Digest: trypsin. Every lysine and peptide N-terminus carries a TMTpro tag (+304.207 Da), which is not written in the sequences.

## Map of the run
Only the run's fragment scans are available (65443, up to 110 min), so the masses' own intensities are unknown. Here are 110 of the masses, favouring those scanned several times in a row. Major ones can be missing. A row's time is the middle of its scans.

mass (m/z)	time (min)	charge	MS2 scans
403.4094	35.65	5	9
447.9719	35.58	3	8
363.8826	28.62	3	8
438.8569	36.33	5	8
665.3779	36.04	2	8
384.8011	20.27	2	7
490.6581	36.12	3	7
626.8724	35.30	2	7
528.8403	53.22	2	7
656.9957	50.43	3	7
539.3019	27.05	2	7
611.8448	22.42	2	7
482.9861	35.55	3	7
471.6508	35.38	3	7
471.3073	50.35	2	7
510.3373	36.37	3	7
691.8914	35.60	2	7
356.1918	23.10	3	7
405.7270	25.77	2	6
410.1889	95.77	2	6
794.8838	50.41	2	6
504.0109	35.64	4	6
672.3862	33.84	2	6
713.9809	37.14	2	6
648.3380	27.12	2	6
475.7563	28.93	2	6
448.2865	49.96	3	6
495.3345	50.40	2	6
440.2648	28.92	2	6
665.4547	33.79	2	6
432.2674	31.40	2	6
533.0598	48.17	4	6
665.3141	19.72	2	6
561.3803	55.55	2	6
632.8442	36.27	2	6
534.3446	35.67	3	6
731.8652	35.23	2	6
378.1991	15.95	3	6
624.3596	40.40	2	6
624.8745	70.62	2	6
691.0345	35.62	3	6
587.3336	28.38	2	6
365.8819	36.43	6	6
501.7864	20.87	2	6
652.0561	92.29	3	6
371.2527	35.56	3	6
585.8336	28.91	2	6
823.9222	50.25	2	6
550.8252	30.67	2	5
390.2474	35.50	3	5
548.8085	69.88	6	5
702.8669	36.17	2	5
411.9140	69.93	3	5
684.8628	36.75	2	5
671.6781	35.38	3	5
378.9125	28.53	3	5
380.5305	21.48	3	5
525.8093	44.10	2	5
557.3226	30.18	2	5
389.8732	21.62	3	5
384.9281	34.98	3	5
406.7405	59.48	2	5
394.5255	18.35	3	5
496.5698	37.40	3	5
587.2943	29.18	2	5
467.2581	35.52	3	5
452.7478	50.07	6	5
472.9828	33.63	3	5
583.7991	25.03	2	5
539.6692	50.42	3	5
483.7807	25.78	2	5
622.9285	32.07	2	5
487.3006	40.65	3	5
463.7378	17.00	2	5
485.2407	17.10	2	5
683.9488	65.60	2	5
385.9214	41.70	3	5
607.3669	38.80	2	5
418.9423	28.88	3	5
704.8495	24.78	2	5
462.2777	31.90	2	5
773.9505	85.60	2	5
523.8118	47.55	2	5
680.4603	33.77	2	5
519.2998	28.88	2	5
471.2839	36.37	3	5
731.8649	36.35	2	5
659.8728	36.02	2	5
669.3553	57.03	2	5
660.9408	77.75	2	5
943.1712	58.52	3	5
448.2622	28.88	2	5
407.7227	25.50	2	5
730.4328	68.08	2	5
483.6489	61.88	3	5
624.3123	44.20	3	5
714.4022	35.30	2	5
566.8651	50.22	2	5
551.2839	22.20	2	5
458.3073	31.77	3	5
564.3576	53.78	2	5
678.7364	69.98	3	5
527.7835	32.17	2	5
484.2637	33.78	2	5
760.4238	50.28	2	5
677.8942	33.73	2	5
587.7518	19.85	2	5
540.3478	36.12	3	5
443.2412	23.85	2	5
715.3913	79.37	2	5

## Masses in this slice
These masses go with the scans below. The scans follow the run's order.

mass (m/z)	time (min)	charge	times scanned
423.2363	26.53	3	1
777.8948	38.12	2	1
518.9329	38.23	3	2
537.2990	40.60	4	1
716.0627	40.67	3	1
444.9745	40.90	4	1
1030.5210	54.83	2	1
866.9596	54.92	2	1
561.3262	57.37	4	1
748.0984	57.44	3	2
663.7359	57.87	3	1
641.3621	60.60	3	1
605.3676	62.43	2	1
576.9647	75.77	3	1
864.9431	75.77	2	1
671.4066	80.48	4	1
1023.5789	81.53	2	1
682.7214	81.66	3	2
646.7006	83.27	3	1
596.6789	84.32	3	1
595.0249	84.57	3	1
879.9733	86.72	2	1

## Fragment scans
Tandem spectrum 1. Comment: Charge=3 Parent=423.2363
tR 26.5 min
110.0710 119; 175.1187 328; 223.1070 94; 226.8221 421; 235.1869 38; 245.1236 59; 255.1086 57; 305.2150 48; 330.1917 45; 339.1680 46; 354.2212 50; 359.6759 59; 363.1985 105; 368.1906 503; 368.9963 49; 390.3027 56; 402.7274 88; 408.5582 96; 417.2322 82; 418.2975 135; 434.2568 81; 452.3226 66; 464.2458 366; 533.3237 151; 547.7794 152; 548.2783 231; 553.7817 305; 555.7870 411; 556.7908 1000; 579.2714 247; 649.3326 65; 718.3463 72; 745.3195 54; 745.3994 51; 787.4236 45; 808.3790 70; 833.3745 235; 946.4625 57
Ion assignments: 175.1187 is y1; 363.1985 is y3; 464.2458 is y4; 579.2714 is y5; 368.1906 is y6^2+; 418.2975 is b1; 533.3237 is b2; 402.7274 is b4^2+; 245.1236 is y2-NH3; 718.3463 is y6-NH3; 359.6759 is y6-NH3^2+; 833.3745 is y7-NH3; 787.4236 is b4-NH3; 390.3027 is a1; 417.2322 is precursor-H2O^3+; 305.2150 is whole tag
Best candidate: IDRDTTSR
Estimated confidence: 99%

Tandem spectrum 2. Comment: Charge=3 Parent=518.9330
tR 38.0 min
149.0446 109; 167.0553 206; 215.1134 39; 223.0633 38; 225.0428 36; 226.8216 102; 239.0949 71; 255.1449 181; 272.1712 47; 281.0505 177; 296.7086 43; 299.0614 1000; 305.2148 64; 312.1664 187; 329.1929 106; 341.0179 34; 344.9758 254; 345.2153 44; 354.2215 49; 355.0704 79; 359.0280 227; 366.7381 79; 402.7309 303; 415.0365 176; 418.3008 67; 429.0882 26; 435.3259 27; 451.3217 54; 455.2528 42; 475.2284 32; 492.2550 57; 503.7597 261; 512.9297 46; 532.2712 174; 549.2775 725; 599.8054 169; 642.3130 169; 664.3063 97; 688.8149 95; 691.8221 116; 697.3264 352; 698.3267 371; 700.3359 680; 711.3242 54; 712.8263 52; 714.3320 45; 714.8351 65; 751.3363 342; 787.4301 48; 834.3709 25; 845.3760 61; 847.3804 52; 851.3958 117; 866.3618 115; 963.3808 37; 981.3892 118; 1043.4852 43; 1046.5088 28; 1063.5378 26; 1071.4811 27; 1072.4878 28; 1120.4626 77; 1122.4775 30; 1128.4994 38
Ion assignments: 272.1712 is y2; 329.1929 is y3; 492.2550 is y4; 549.2775 is y5; 664.3063 is y6; 751.3363 is y7; 866.3618 is y8; 981.3892 is y9; 418.3008 is b1; 345.2153 is b3^2+; 402.7309 is b4^2+; 503.7597 is b6^2+; 1063.5378 is b7; 532.2712 is b7^2+; 642.3130 is b9^2+; 255.1449 is y2-NH3; 312.1664 is y3-NH3; 475.2284 is y4-NH3; 963.3808 is y9-H2O; 1120.4626 is y10-NH3; 787.4301 is b4-NH3; 1046.5088 is b7-NH3; 512.9297 is precursor-H2O^3+; 305.2148 is whole tag
Best candidate: LRDDSDGYGPR
Estimated confidence: 99%

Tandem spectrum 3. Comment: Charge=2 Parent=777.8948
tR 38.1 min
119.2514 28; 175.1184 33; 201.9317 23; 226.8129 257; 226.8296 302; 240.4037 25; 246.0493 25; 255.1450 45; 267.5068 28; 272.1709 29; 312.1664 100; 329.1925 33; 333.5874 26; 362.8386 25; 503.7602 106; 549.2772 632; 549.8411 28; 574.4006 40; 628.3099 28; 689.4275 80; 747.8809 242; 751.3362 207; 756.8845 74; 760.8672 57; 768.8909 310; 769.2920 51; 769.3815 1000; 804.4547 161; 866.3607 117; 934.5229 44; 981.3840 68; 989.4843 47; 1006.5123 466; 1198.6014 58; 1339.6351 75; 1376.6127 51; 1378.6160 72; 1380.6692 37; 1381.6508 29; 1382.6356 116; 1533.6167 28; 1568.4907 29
Same neutral mass as scan 2, at another charge and at about the same time. Recurring here: that scan's b6^2+, y2, y3, y5, y7, y8 and y9.
Ion assignments: 175.1184 is y1; 272.1709 is y2; 329.1925 is y3; 549.2772 is y5; 751.3362 is y7; 866.3607 is y8; 981.3840 is y9; 574.4006 is b2; 689.4275 is b3; 804.4547 is b4; 1006.5123 is b6; 503.7602 is b6^2+; 1380.6692 is b10; 255.1450 is y2-NH3; 312.1664 is y3-NH3; 989.4843 is b6-NH3; 768.8909 is precursor-H2O^2+; 769.3815 is precursor-NH3^2+
Best candidate: LRDDSDGYGPR
Estimated confidence: 99%

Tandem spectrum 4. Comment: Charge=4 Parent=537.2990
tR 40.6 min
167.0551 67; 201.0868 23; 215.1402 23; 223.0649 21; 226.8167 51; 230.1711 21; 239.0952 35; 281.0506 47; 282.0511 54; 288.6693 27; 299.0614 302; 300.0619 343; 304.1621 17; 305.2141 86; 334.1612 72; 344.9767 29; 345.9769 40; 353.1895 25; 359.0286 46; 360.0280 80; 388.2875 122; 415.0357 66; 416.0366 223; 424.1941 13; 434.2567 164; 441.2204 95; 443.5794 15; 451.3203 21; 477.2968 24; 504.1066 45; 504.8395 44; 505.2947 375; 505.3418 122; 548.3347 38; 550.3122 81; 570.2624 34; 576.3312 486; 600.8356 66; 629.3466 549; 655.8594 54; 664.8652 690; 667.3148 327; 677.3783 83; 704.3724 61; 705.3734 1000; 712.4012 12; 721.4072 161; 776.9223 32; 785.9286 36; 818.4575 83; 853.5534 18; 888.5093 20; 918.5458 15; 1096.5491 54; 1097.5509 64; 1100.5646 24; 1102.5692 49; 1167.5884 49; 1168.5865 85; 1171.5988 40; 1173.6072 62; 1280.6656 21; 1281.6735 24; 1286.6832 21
Ion assignments: 304.1621 is y2; 441.2204 is y3; 570.2624 is y4; 667.3148 is y5; 334.1612 is y5^2+; 550.3122 is y6^2+; 600.8356 is y7^2+; 629.3466 is y8^2+; 664.8652 is y9^2+; 443.5794 is y9^3+; 721.4072 is y10^2+; 785.9286 is y11^2+; 434.2567 is b1; 505.2947 is b2; 576.3312 is b3; 705.3734 is b4; 818.4575 is b5; 424.1941 is y3-NH3; 655.8594 is y9-H2O^2+; 712.4012 is y10-H2O^2+; 776.9223 is y11-H2O^2+; 477.2968 is a2; 548.3347 is a3; 677.3783 is a4; 201.0868 is int(AE); 305.2141 is whole tag
Best candidate: EAAEIAGTKPEHER
Estimated confidence: 99%

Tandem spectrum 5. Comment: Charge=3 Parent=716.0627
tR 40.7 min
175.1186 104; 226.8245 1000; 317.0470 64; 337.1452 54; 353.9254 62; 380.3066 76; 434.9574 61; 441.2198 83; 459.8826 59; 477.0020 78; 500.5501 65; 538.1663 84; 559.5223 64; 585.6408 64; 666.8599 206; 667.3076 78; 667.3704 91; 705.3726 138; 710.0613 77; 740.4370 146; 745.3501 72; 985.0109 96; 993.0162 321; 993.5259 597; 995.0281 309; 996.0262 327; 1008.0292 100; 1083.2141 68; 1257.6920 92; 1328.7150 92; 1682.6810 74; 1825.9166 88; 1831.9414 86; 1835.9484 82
The same neutral mass as scan 4, at another charge and at about the same time. Shared peaks include scan 4's b4, y3 and y5.
Ion assignments: 175.1186 is y1; 441.2198 is y3; 667.3076 is y5; 1257.6920 is y8; 1328.7150 is y9; 705.3726 is b4; 740.4370 is b9^2+; 710.0613 is precursor-H2O^3+
Best candidate: EAAEIAGTKPEHER
Estimated confidence: 90%

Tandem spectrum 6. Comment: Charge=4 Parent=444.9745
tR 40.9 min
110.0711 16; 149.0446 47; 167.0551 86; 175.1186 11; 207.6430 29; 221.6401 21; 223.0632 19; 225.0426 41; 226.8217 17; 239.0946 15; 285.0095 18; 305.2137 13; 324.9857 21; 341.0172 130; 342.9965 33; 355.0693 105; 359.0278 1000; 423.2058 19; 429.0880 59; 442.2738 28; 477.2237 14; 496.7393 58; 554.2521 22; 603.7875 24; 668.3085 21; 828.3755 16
Ion assignments: 175.1186 is y1; 477.2237 is y4; 423.2058 is y7^2+; 496.7393 is y8^2+; 554.2521 is y9^2+; 603.7875 is y10^2+; 668.3085 is y11^2+; 442.2738 is b1; 221.6401 is b1^2+; 828.3755 is y7-NH3; 110.0711 is H immonium; 305.2137 is whole tag
Best candidate: HEVDFPRDNGMR
Estimated confidence: 90%

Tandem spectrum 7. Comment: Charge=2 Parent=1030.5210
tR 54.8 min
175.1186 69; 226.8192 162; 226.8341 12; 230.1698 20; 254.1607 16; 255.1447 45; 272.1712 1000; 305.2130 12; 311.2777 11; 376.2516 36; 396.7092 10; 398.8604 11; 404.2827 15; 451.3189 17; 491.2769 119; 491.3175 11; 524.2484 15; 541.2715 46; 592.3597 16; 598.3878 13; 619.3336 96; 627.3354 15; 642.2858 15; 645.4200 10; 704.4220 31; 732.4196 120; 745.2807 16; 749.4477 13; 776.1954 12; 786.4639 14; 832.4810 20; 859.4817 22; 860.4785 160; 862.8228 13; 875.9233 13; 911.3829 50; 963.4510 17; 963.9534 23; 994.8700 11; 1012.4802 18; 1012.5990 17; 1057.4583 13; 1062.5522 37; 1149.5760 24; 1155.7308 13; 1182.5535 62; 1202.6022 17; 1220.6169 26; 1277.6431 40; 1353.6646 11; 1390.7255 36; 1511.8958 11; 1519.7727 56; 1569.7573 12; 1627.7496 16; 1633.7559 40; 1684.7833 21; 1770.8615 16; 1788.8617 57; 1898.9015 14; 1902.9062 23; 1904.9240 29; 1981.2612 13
Ion assignments: 175.1186 is y1; 272.1712 is y2; 541.2715 is y5; 1569.7573 is y14; 1684.7833 is y15; 376.2516 is b1; 491.2769 is b2; 619.3336 is b3; 732.4196 is b4; 860.4785 is b5; 1062.5522 is b6; 1149.5760 is b7; 1220.6169 is b8; 1277.6431 is b9; 1390.7255 is b10; 1519.7727 is b11; 1788.8617 is b14; 254.1607 is y2-H2O; 255.1447 is y2-NH3; 524.2484 is y5-NH3; 1182.5535 is y11-H2O; 1202.6022 is b8-H2O; 1770.8615 is b14-H2O; 704.4220 is a4; 832.4810 is a5; 305.2130 is whole tag
Best candidate: ADQIQW[Oxidation]SAGIEPGDPR
Estimated confidence: 90%

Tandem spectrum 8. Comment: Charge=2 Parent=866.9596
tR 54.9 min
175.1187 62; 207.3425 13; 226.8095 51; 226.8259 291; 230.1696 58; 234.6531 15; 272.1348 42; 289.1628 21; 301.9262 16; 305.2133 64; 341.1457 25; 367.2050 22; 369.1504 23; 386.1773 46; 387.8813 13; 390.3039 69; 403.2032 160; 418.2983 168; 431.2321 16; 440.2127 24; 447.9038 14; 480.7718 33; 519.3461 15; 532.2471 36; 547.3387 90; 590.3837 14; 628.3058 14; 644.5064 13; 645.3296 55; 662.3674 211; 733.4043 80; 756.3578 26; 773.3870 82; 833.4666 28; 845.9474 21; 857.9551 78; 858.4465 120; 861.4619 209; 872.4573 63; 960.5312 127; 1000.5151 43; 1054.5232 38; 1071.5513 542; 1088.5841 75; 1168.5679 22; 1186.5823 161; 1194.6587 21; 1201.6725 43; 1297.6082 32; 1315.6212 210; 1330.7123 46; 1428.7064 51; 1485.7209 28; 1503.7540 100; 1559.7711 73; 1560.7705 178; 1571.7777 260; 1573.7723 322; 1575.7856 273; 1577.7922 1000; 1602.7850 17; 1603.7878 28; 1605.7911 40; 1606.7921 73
Ion assignments: 175.1187 is y1; 289.1628 is y2; 403.2032 is y3; 532.2471 is y4; 645.3296 is y5; 773.3870 is y6; 872.4573 is y7; 1000.5151 is y8; 1071.5513 is y9; 1186.5823 is y10; 1315.6212 is y11; 418.2983 is b1; 547.3387 is b2; 662.3674 is b3; 733.4043 is b4; 861.4619 is b5; 960.5312 is b6; 1088.5841 is b7; 1201.6725 is b8; 1330.7123 is b9; 272.1348 is y2-NH3; 386.1773 is y3-NH3; 628.3058 is y5-NH3; 756.3578 is y6-NH3; 1054.5232 is y9-NH3; 1168.5679 is y10-H2O; 1297.6082 is y11-H2O; 390.3039 is a1; 519.3461 is a2; 833.4666 is a5; 857.9551 is precursor-H2O^2+; 858.4465 is precursor-NH3^2+; 305.2133 is whole tag
Best candidate: LEDAQVQLENNR
Estimated confidence: 99%

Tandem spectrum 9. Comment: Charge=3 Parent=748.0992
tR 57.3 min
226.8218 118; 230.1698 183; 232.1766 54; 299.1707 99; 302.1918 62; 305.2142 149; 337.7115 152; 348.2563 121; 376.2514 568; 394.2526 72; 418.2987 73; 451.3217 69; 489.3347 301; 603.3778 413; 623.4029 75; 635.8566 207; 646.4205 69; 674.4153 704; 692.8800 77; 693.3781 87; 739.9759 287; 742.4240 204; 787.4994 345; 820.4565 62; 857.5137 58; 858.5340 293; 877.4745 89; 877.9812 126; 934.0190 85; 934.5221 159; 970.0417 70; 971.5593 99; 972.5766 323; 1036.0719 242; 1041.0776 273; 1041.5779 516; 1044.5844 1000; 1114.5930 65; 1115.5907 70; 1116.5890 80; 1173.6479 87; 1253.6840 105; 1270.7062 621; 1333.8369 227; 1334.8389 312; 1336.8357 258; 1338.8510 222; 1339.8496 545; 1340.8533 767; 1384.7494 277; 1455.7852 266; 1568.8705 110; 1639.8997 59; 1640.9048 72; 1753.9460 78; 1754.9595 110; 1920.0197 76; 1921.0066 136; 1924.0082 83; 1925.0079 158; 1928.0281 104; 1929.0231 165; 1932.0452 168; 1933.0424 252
Ion assignments: 857.5137 is y4; 971.5593 is y5; 1173.6479 is y7; 1270.7062 is y8; 635.8566 is y8^2+; 1384.7494 is y9; 692.8800 is y9^2+; 1455.7852 is y10; 1568.8705 is y11; 1639.8997 is y12; 820.4565 is y12^2+; 1753.9460 is y13; 877.4745 is y13^2+; 934.0190 is y14^2+; 376.2514 is b1; 489.3347 is b2; 603.3778 is b3; 674.4153 is b4; 787.4994 is b5; 858.5340 is b6; 972.5766 is b7; 1253.6840 is y8-NH3; 348.2563 is a1; 646.4205 is a4; 742.4240 is precursor-NH3^3+; 299.1707 is int(INA); 305.2142 is whole tag; 693.3781 is y9^2+ iso1; 877.9812 is y13^2+ iso1; 934.5221 is y14^2+ iso1; 1640.9048 is y12 iso1; 1754.9595 is y13 iso1
Best candidate: AINALANPTTNSYKR
Estimated confidence: 99%

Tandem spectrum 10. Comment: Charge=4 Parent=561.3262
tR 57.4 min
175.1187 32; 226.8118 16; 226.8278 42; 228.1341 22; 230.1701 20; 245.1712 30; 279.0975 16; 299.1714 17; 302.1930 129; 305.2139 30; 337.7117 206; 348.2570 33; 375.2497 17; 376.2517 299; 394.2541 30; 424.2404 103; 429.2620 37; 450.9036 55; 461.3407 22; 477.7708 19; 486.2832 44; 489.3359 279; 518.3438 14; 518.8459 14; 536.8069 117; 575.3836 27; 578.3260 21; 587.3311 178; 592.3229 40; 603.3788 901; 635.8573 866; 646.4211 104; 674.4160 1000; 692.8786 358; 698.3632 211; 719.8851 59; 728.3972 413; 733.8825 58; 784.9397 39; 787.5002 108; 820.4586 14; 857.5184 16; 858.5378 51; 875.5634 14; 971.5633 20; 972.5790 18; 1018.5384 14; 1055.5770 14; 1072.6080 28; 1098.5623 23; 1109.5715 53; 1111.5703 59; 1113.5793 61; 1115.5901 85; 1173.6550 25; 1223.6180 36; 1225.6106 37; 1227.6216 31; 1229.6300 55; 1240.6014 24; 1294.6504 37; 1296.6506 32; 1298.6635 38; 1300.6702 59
The same neutral mass as scan 9, at another charge and at about the same time. The peaks in common include that scan's b6, b7, y4, y5, y7, y8^2+, y9^2+ and y12^2+.
Ion assignments: 175.1187 is y1; 857.5184 is y4; 429.2620 is y4^2+; 971.5633 is y5; 486.2832 is y5^2+; 1072.6080 is y6; 536.8069 is y6^2+; 1173.6550 is y7; 587.3311 is y7^2+; 635.8573 is y8^2+; 424.2404 is y8^3+; 692.8786 is y9^2+; 728.3972 is y10^2+; 784.9397 is y11^2+; 820.4586 is y12^2+; 376.2517 is b1; 489.3359 is b2; 603.3788 is b3; 674.4160 is b4; 787.5002 is b5; 858.5378 is b6; 972.5790 is b7; 477.7708 is y5-NH3^2+; 1055.5770 is y6-NH3; 578.3260 is y7-H2O^2+; 719.8851 is y10-NH3^2+; 348.2570 is a1; 461.3407 is a2; 575.3836 is a3; 646.4211 is a4; 228.1341 is int(IN); 299.1714 is int(INA); 305.2139 is whole tag
Best candidate: AINALANPTTNSYKR
Estimated confidence: 99%

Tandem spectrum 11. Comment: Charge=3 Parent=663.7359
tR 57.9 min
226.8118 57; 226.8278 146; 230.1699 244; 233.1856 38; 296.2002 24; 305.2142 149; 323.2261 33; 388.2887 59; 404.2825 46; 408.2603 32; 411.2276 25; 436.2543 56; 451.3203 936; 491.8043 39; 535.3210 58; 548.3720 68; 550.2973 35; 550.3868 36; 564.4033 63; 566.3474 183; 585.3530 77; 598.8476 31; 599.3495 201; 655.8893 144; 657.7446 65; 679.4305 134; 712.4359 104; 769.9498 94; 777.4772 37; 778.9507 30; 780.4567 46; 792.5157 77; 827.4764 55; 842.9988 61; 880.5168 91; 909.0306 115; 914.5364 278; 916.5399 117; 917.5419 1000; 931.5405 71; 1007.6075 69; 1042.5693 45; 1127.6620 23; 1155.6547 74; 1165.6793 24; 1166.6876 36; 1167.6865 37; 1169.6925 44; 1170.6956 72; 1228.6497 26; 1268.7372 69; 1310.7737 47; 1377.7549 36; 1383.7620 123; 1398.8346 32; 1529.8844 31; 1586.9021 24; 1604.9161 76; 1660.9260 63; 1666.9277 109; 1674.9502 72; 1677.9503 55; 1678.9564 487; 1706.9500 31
Ion assignments: 451.3203 is y1; 566.3474 is y2; 679.4305 is y3; 792.5157 is y4; 1007.6075 is y6; 777.4772 is y8^2+; 436.2543 is b1; 550.2973 is b2; 491.8043 is b3^2+; 535.3210 is b4^2+; 599.3495 is b5^2+; 1310.7737 is b6; 655.8893 is b6^2+; 712.4359 is b7^2+; 769.9498 is b8^2+; 408.2603 is a1; 305.2142 is whole tag
Best candidate: MNKSQLIDK
Estimated confidence: 99%

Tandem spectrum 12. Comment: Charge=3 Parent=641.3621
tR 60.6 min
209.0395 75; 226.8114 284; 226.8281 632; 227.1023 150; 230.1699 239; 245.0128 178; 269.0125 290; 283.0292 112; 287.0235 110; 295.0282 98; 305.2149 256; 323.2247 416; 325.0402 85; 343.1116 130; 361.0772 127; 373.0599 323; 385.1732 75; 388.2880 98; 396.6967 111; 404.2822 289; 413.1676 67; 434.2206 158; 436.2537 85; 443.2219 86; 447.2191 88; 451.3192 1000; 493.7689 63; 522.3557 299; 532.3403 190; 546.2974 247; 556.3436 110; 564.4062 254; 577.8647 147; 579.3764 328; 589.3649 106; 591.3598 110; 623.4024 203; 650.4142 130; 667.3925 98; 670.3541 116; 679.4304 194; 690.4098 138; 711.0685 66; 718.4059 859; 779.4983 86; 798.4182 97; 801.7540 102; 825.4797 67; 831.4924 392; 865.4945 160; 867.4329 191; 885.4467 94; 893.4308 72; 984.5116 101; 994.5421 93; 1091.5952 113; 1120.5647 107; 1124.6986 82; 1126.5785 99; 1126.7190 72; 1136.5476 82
Ion assignments: 451.3192 is y1; 564.4062 is y2; 679.4304 is y3; 865.4945 is y5; 994.5421 is y6; 1091.5952 is y7; 546.2974 is y7^2+; 404.2822 is b1; 532.3403 is b2; 589.3649 is b3; 718.4059 is b4; 831.4924 is b5; 690.4098 is a4; 413.1676 is int(PEN[Deamidated]A); 305.2149 is whole tag
Best candidate: VQGEIPEN[Deamidated]ADLK
Estimated confidence: 95%

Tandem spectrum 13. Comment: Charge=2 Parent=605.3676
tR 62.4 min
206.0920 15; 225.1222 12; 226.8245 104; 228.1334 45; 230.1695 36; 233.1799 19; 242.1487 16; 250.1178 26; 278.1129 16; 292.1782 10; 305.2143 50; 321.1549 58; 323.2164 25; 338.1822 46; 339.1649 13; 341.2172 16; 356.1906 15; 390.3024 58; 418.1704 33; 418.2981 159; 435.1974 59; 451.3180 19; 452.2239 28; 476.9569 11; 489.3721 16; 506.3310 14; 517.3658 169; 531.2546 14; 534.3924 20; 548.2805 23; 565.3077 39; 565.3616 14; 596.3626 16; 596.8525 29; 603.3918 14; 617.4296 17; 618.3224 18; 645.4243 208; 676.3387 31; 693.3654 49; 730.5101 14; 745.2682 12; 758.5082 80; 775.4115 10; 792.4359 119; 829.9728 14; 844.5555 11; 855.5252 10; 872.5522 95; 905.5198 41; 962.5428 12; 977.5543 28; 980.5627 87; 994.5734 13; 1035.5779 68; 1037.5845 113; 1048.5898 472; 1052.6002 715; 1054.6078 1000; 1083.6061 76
Ion assignments: 338.1822 is y2; 452.2239 is y3; 565.3077 is y4; 693.3654 is y5; 792.4359 is y6; 418.2981 is b1; 517.3658 is b2; 645.4243 is b3; 758.5082 is b4; 872.5522 is b5; 321.1549 is y2-NH3; 435.1974 is y3-NH3; 548.2805 is y4-NH3; 676.3387 is y5-NH3; 775.4115 is y6-NH3; 855.5252 is b5-NH3; 390.3024 is a1; 489.3721 is a2; 617.4296 is a3; 730.5101 is a4; 844.5555 is a5; 596.3626 is precursor-H2O^2+; 596.8525 is precursor-NH3^2+; 341.2172 is int(VQL); 356.1906 is int(QLN); 305.2143 is whole tag
Best candidate: LVQLNYR
Estimated confidence: 99%

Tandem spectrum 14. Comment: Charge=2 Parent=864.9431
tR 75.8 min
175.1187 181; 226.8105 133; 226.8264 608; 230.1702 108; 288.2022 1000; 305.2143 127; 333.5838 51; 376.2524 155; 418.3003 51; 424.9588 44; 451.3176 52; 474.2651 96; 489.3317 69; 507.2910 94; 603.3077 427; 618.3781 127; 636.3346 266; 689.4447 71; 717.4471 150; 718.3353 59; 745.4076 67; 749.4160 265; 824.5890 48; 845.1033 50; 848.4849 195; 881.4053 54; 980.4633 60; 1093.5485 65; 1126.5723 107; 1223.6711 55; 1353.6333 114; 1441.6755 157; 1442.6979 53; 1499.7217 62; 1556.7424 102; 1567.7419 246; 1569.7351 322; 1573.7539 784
Ion assignments: 175.1187 is y1; 288.2022 is y2; 474.2651 is y4; 603.3077 is y5; 718.3353 is y6; 881.4053 is y7; 980.4633 is y8; 1093.5485 is y9; 1353.6333 is y11; 376.2524 is b1; 507.2910 is b2; 636.3346 is b3; 749.4160 is b4; 848.4849 is b5; 1126.5723 is b7; 1441.6755 is b10; 305.2143 is whole tag
Best candidate: AMEIVYDEADLR
Estimated confidence: 99%

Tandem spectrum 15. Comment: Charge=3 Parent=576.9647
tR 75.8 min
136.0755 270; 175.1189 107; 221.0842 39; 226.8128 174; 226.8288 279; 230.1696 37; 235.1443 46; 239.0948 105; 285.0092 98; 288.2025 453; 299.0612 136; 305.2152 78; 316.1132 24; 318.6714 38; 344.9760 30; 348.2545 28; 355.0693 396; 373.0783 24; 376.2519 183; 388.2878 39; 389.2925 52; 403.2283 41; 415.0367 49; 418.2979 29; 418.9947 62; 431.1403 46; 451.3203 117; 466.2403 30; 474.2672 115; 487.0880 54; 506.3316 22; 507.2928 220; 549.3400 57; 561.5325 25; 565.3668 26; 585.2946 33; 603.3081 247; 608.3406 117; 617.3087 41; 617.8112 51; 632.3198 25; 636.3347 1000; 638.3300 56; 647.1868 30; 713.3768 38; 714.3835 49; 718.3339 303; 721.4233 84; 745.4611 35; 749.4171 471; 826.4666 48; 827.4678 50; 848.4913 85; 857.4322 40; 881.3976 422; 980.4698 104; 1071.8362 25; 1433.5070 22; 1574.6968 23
Same neutral mass as scan 14, in a different charge state and at about the same time. Recurring here: scan 14's b5, y1, y2, y4, y5, y6, y7 and y8.
Ion assignments: 175.1189 is y1; 288.2025 is y2; 403.2283 is y3; 474.2672 is y4; 603.3081 is y5; 718.3339 is y6; 881.3976 is y7; 980.4698 is y8; 376.2519 is b1; 507.2928 is b2; 636.3347 is b3; 749.4171 is b4; 848.4913 is b5; 585.2946 is y5-H2O; 348.2545 is a1; 608.3406 is a3; 721.4233 is a4; 316.1132 is int(DEA); 431.1403 is int(DEAD); 136.0755 is Y immonium; 305.2152 is whole tag
Best candidate: AMEIVYDEADLR
Estimated confidence: 99%

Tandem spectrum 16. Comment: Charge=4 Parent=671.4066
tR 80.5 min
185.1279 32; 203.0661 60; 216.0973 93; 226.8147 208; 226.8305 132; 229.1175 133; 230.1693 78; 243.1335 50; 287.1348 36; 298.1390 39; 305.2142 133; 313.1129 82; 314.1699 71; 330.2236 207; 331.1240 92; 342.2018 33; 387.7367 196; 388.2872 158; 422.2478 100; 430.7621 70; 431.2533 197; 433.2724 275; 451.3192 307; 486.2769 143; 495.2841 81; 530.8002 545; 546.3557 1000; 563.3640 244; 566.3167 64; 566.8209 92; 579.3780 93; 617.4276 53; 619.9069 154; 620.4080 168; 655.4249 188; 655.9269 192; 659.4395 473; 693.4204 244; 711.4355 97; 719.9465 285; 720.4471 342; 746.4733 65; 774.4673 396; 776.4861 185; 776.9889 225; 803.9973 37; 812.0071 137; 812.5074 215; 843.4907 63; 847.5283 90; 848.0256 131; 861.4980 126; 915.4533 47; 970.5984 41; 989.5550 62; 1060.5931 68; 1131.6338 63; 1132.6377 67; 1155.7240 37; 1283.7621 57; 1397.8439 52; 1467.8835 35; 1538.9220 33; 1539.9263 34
Ion assignments: 451.3192 is y1; 579.3780 is y2; 693.4204 is y3; 563.3640 is y4^2+; 619.9069 is y5^2+; 655.4249 is y6^2+; 719.9465 is y7^2+; 776.4861 is y8^2+; 812.0071 is y9^2+; 847.5283 is y10^2+; 433.2724 is b2; 546.3557 is b3; 659.4395 is b4; 774.4673 is b5; 861.4980 is b6; 989.5550 is b7; 1060.5931 is b8; 1131.6338 is b9; 711.4355 is y7-NH3^2+; 843.4907 is b6-H2O; 746.4733 is a5; 185.1279 is int(AL); 203.0661 is int(DS); 216.0973 is int(SQ); 229.1175 is int(ID); 243.1335 is int(IE); 287.1348 is int(SQA); 313.1129 is int(DSQ-H2O); 314.1699 is int(AIE); 331.1240 is int(DSQ); 342.2018 is int(LID); 617.4276 is int(ALK); 305.2142 is whole tag; 620.4080 is y5^2+ iso1; 655.9269 is y6^2+ iso1; 720.4471 is y7^2+ iso1; 776.9889 is y8^2+ iso1; 812.5074 is y9^2+ iso1; 848.0256 is y10^2+ iso1; 1132.6377 is b9 iso1
Best candidate: GALIDSQAAIEALKNQK
Estimated confidence: 99%

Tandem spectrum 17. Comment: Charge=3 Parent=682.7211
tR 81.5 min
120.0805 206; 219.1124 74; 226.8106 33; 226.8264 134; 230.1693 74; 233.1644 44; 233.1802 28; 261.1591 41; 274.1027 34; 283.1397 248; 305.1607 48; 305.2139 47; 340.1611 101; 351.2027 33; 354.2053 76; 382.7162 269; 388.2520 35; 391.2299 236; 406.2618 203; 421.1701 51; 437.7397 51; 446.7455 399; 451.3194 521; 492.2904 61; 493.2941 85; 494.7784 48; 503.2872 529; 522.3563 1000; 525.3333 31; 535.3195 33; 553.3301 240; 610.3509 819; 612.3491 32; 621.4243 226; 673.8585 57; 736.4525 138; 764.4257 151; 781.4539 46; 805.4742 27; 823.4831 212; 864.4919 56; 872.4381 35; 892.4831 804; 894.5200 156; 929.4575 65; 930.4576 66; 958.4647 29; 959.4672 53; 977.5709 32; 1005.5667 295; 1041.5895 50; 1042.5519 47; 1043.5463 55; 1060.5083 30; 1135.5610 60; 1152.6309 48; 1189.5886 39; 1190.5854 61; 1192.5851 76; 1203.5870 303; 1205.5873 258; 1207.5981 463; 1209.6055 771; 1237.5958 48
Ion assignments: 451.3194 is y1; 522.3563 is y2; 621.4243 is y3; 736.4525 is y4; 823.4831 is y5; 894.5200 is y6; 1041.5895 is y7; 406.2618 is b1; 553.3301 is b2; 610.3509 is b3; 764.4257 is b5; 892.4831 is b6; 1005.5667 is b7; 1152.6309 is b8; 805.4742 is y5-H2O; 535.3195 is b2-H2O; 525.3333 is a2; 864.4919 is a6; 977.5709 is a7; 219.1124 is int(FA); 233.1644 is int(LF-CO); 261.1591 is int(LF); 274.1027 is int(ASD); 283.1397 is int(PGQ); 340.1611 is int(GPGQ); 421.1701 is int(FASD); 120.0805 is F immonium; 305.2139 is whole tag
Best candidate: TFGPGQLFASDVAK
Estimated confidence: 99%

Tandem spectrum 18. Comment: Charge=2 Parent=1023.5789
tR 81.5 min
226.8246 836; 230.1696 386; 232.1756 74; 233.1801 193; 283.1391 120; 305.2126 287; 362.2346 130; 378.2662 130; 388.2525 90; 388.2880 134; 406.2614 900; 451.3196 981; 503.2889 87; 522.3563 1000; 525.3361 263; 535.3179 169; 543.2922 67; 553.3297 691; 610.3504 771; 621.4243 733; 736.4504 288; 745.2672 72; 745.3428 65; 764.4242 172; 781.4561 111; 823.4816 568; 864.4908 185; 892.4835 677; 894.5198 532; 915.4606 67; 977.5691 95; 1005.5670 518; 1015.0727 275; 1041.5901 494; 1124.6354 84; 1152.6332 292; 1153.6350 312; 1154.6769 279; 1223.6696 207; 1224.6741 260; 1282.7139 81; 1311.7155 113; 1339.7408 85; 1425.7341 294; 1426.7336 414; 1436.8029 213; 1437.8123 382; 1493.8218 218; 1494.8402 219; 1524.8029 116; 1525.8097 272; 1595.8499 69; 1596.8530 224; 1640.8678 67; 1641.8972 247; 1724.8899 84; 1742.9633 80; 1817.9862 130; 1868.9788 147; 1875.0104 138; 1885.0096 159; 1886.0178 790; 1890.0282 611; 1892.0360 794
Same neutral mass as scan 17, in a different charge state and at about the same time. The peaks in common include scan 17's b8, y1, y2, y3, y4, y5, y6 and y7.
Ion assignments: 451.3196 is y1; 522.3563 is y2; 621.4243 is y3; 736.4504 is y4; 823.4816 is y5; 894.5198 is y6; 1041.5901 is y7; 1154.6769 is y8; 1339.7408 is y10; 1436.8029 is y11; 1493.8218 is y12; 406.2614 is b1; 553.3297 is b2; 610.3504 is b3; 764.4242 is b5; 892.4835 is b6; 1005.5670 is b7; 1152.6332 is b8; 1223.6696 is b9; 1425.7341 is b11; 1524.8029 is b12; 1595.8499 is b13; 535.3179 is b2-H2O; 378.2662 is a1; 525.3361 is a2; 864.4908 is a6; 977.5691 is a7; 1124.6354 is a8; 1015.0727 is precursor-NH3^2+; 283.1391 is int(PGQ); 543.2922 is int(PGQLF); 305.2126 is whole tag; 1153.6350 is b8 iso1; 1224.6741 is b9 iso1; 1426.7336 is b11 iso1
Best candidate: TFGPGQLFASDVAK
Estimated confidence: 99%

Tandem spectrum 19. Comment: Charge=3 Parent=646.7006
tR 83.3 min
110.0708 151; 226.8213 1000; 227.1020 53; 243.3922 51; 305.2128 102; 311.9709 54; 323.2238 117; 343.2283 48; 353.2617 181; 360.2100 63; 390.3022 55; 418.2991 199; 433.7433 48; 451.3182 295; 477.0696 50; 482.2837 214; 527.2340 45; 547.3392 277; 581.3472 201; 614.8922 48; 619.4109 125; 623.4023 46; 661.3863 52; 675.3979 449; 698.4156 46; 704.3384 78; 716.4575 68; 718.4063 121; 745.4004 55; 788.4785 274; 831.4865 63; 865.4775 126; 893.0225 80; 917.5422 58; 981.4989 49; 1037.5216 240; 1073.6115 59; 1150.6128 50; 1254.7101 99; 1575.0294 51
Ion assignments: 482.2837 is y4; 581.3472 is y5; 718.4063 is y6; 865.4775 is y7; 1037.5216 is y9; 1150.6128 is y10; 418.2991 is b1; 547.3392 is b2; 675.3979 is b3; 788.4785 is b4; 1073.6115 is b7; 390.3022 is a1; 110.0708 is H immonium; 305.2128 is whole tag
Best candidate: LEQLIGDFHVGHIR
Estimated confidence: 99%

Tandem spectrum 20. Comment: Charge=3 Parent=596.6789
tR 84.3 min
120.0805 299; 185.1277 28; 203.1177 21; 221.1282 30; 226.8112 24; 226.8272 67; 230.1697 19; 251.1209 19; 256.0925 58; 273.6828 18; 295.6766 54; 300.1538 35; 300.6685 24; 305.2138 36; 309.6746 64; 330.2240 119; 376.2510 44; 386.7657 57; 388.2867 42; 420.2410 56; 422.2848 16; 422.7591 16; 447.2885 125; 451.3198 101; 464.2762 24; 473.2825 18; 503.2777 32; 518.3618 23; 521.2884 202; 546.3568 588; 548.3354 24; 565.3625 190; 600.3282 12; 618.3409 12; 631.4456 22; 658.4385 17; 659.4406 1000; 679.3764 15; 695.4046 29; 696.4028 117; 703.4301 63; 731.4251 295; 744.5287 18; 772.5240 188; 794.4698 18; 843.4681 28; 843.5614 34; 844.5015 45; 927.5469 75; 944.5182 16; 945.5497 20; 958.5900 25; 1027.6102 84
Ion assignments: 451.3198 is y1; 565.3625 is y2; 696.4028 is y3; 843.4681 is y4; 944.5182 is y5; 420.2410 is b1; 521.2884 is b2; 618.3409 is b3; 731.4251 is b4; 844.5015 is b5; 945.5497 is b6; 548.3354 is y2-NH3; 679.3764 is y3-NH3; 503.2777 is b2-H2O; 600.3282 is b3-H2O; 927.5469 is b6-H2O; 703.4301 is a4; 120.0805 is F immonium; 305.2138 is whole tag
Best candidate: DTPILTFMNK
Estimated confidence: 99%

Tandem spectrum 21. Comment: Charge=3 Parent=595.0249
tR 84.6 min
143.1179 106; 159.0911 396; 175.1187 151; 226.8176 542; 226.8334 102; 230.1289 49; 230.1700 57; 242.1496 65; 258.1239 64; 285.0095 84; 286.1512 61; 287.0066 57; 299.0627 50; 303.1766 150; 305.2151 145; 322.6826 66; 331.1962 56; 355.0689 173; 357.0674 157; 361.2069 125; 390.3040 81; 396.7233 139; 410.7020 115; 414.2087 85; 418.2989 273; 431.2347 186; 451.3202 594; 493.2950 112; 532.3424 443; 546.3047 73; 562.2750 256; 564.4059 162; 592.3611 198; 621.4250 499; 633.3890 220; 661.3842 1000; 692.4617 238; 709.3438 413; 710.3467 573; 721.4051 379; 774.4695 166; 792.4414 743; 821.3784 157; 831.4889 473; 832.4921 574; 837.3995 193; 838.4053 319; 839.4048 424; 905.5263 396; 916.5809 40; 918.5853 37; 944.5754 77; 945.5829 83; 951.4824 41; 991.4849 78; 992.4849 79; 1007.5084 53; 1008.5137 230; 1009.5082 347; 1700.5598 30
Ion assignments: 451.3202 is y1; 564.4059 is y2; 621.4250 is y3; 692.4617 is y4; 493.2950 is b2; 592.3611 is b3; 721.4051 is b4; 792.4414 is b5; 905.5263 is b6; 242.1496 is int(AGI); 159.0911 is W immonium; 305.2151 is whole tag
Best candidate: STVEAIWAGIK
Estimated confidence: 99%
Probably mixed in: LNELGLQFMQGAR, charge 3, m/z 594.33; its peaks: 175.1187 is y1; 303.1766 is y3; 431.2347 is y4; 532.3424 is b2; 562.2750 is y5; 661.3842 is b3; 709.3438 is y6; 774.4695 is b4; 831.4889 is b5; 837.3995 is y7; 944.5754 is b6; 1007.5084 is y9

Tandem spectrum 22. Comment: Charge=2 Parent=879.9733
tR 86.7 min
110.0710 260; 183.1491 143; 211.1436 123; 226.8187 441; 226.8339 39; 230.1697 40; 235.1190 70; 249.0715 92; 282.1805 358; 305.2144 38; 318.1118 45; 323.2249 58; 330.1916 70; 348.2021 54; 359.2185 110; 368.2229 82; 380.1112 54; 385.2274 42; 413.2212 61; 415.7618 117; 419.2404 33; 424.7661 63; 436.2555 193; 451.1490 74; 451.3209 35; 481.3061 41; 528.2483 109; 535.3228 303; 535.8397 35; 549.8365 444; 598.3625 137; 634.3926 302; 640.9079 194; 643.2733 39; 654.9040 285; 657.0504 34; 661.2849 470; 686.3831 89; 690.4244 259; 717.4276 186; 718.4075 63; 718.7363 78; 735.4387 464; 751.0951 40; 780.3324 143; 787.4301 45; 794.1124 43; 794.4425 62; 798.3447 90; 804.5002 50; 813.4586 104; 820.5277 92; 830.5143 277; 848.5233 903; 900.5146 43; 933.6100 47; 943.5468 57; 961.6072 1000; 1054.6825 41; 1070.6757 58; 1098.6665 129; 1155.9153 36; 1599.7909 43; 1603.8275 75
Ion assignments: 249.0715 is y2; 380.1112 is y3; 451.1490 is y4; 661.2849 is y6; 798.3447 is y7; 436.2555 is b1; 535.3228 is b2; 634.3926 is b3; 735.4387 is b4; 848.5233 is b5; 961.6072 is b6; 1098.6665 is b7; 549.8365 is b7^2+; 598.3625 is b8^2+; 654.9040 is b9^2+; 690.4244 is b10^2+; 813.4586 is b12^2+; 643.2733 is y6-H2O; 780.3324 is y7-H2O; 717.4276 is b4-H2O; 830.5143 is b5-H2O; 820.5277 is a5; 933.6100 is a6; 1070.6757 is a7; 183.1491 is int(PI-CO); 211.1436 is int(PI); 235.1190 is int(HP); 282.1805 is int(PIA); 318.1118 is int(AMD); 348.2021 is int(IHP); 413.2212 is int(PIAM); 419.2404 is int(HPIA); 528.2483 is int(PIAMD); 110.0710 is H immonium; 305.2144 is whole tag
Best candidate: MVVTLIHPIAMDD
Estimated confidence: 99%

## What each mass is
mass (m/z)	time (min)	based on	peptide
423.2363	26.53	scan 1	IDRDTTSR
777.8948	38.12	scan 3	LRDDSDGYGPR
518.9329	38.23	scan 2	LRDDSDGYGPR
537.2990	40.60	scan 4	EAAEIAGTKPEHER
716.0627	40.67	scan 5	EAAEIAGTKPEHER
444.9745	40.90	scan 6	HEVDFPRDNGMR
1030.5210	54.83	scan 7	ADQIQW[Oxidation]SAGIEPGDPR
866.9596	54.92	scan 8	LEDAQVQLENNR
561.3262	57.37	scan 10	AINALANPTTNSYKR
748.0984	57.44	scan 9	AINALANPTTNSYKR
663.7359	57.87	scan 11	MNKSQLIDK
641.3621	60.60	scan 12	VQGEIPEN[Deamidated]ADLK
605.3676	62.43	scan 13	LVQLNYR
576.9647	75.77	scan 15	AMEIVYDEADLR
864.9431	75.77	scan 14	AMEIVYDEADLR
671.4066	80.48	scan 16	GALIDSQAAIEALKNQK
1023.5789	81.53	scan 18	TFGPGQLFASDVAK
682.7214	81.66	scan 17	TFGPGQLFASDVAK
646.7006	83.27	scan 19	LEQLIGDFHVGHIR
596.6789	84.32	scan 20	DTPILTFMNK
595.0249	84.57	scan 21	STVEAIWAGIK
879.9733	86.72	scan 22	MVVTLIHPIAMDD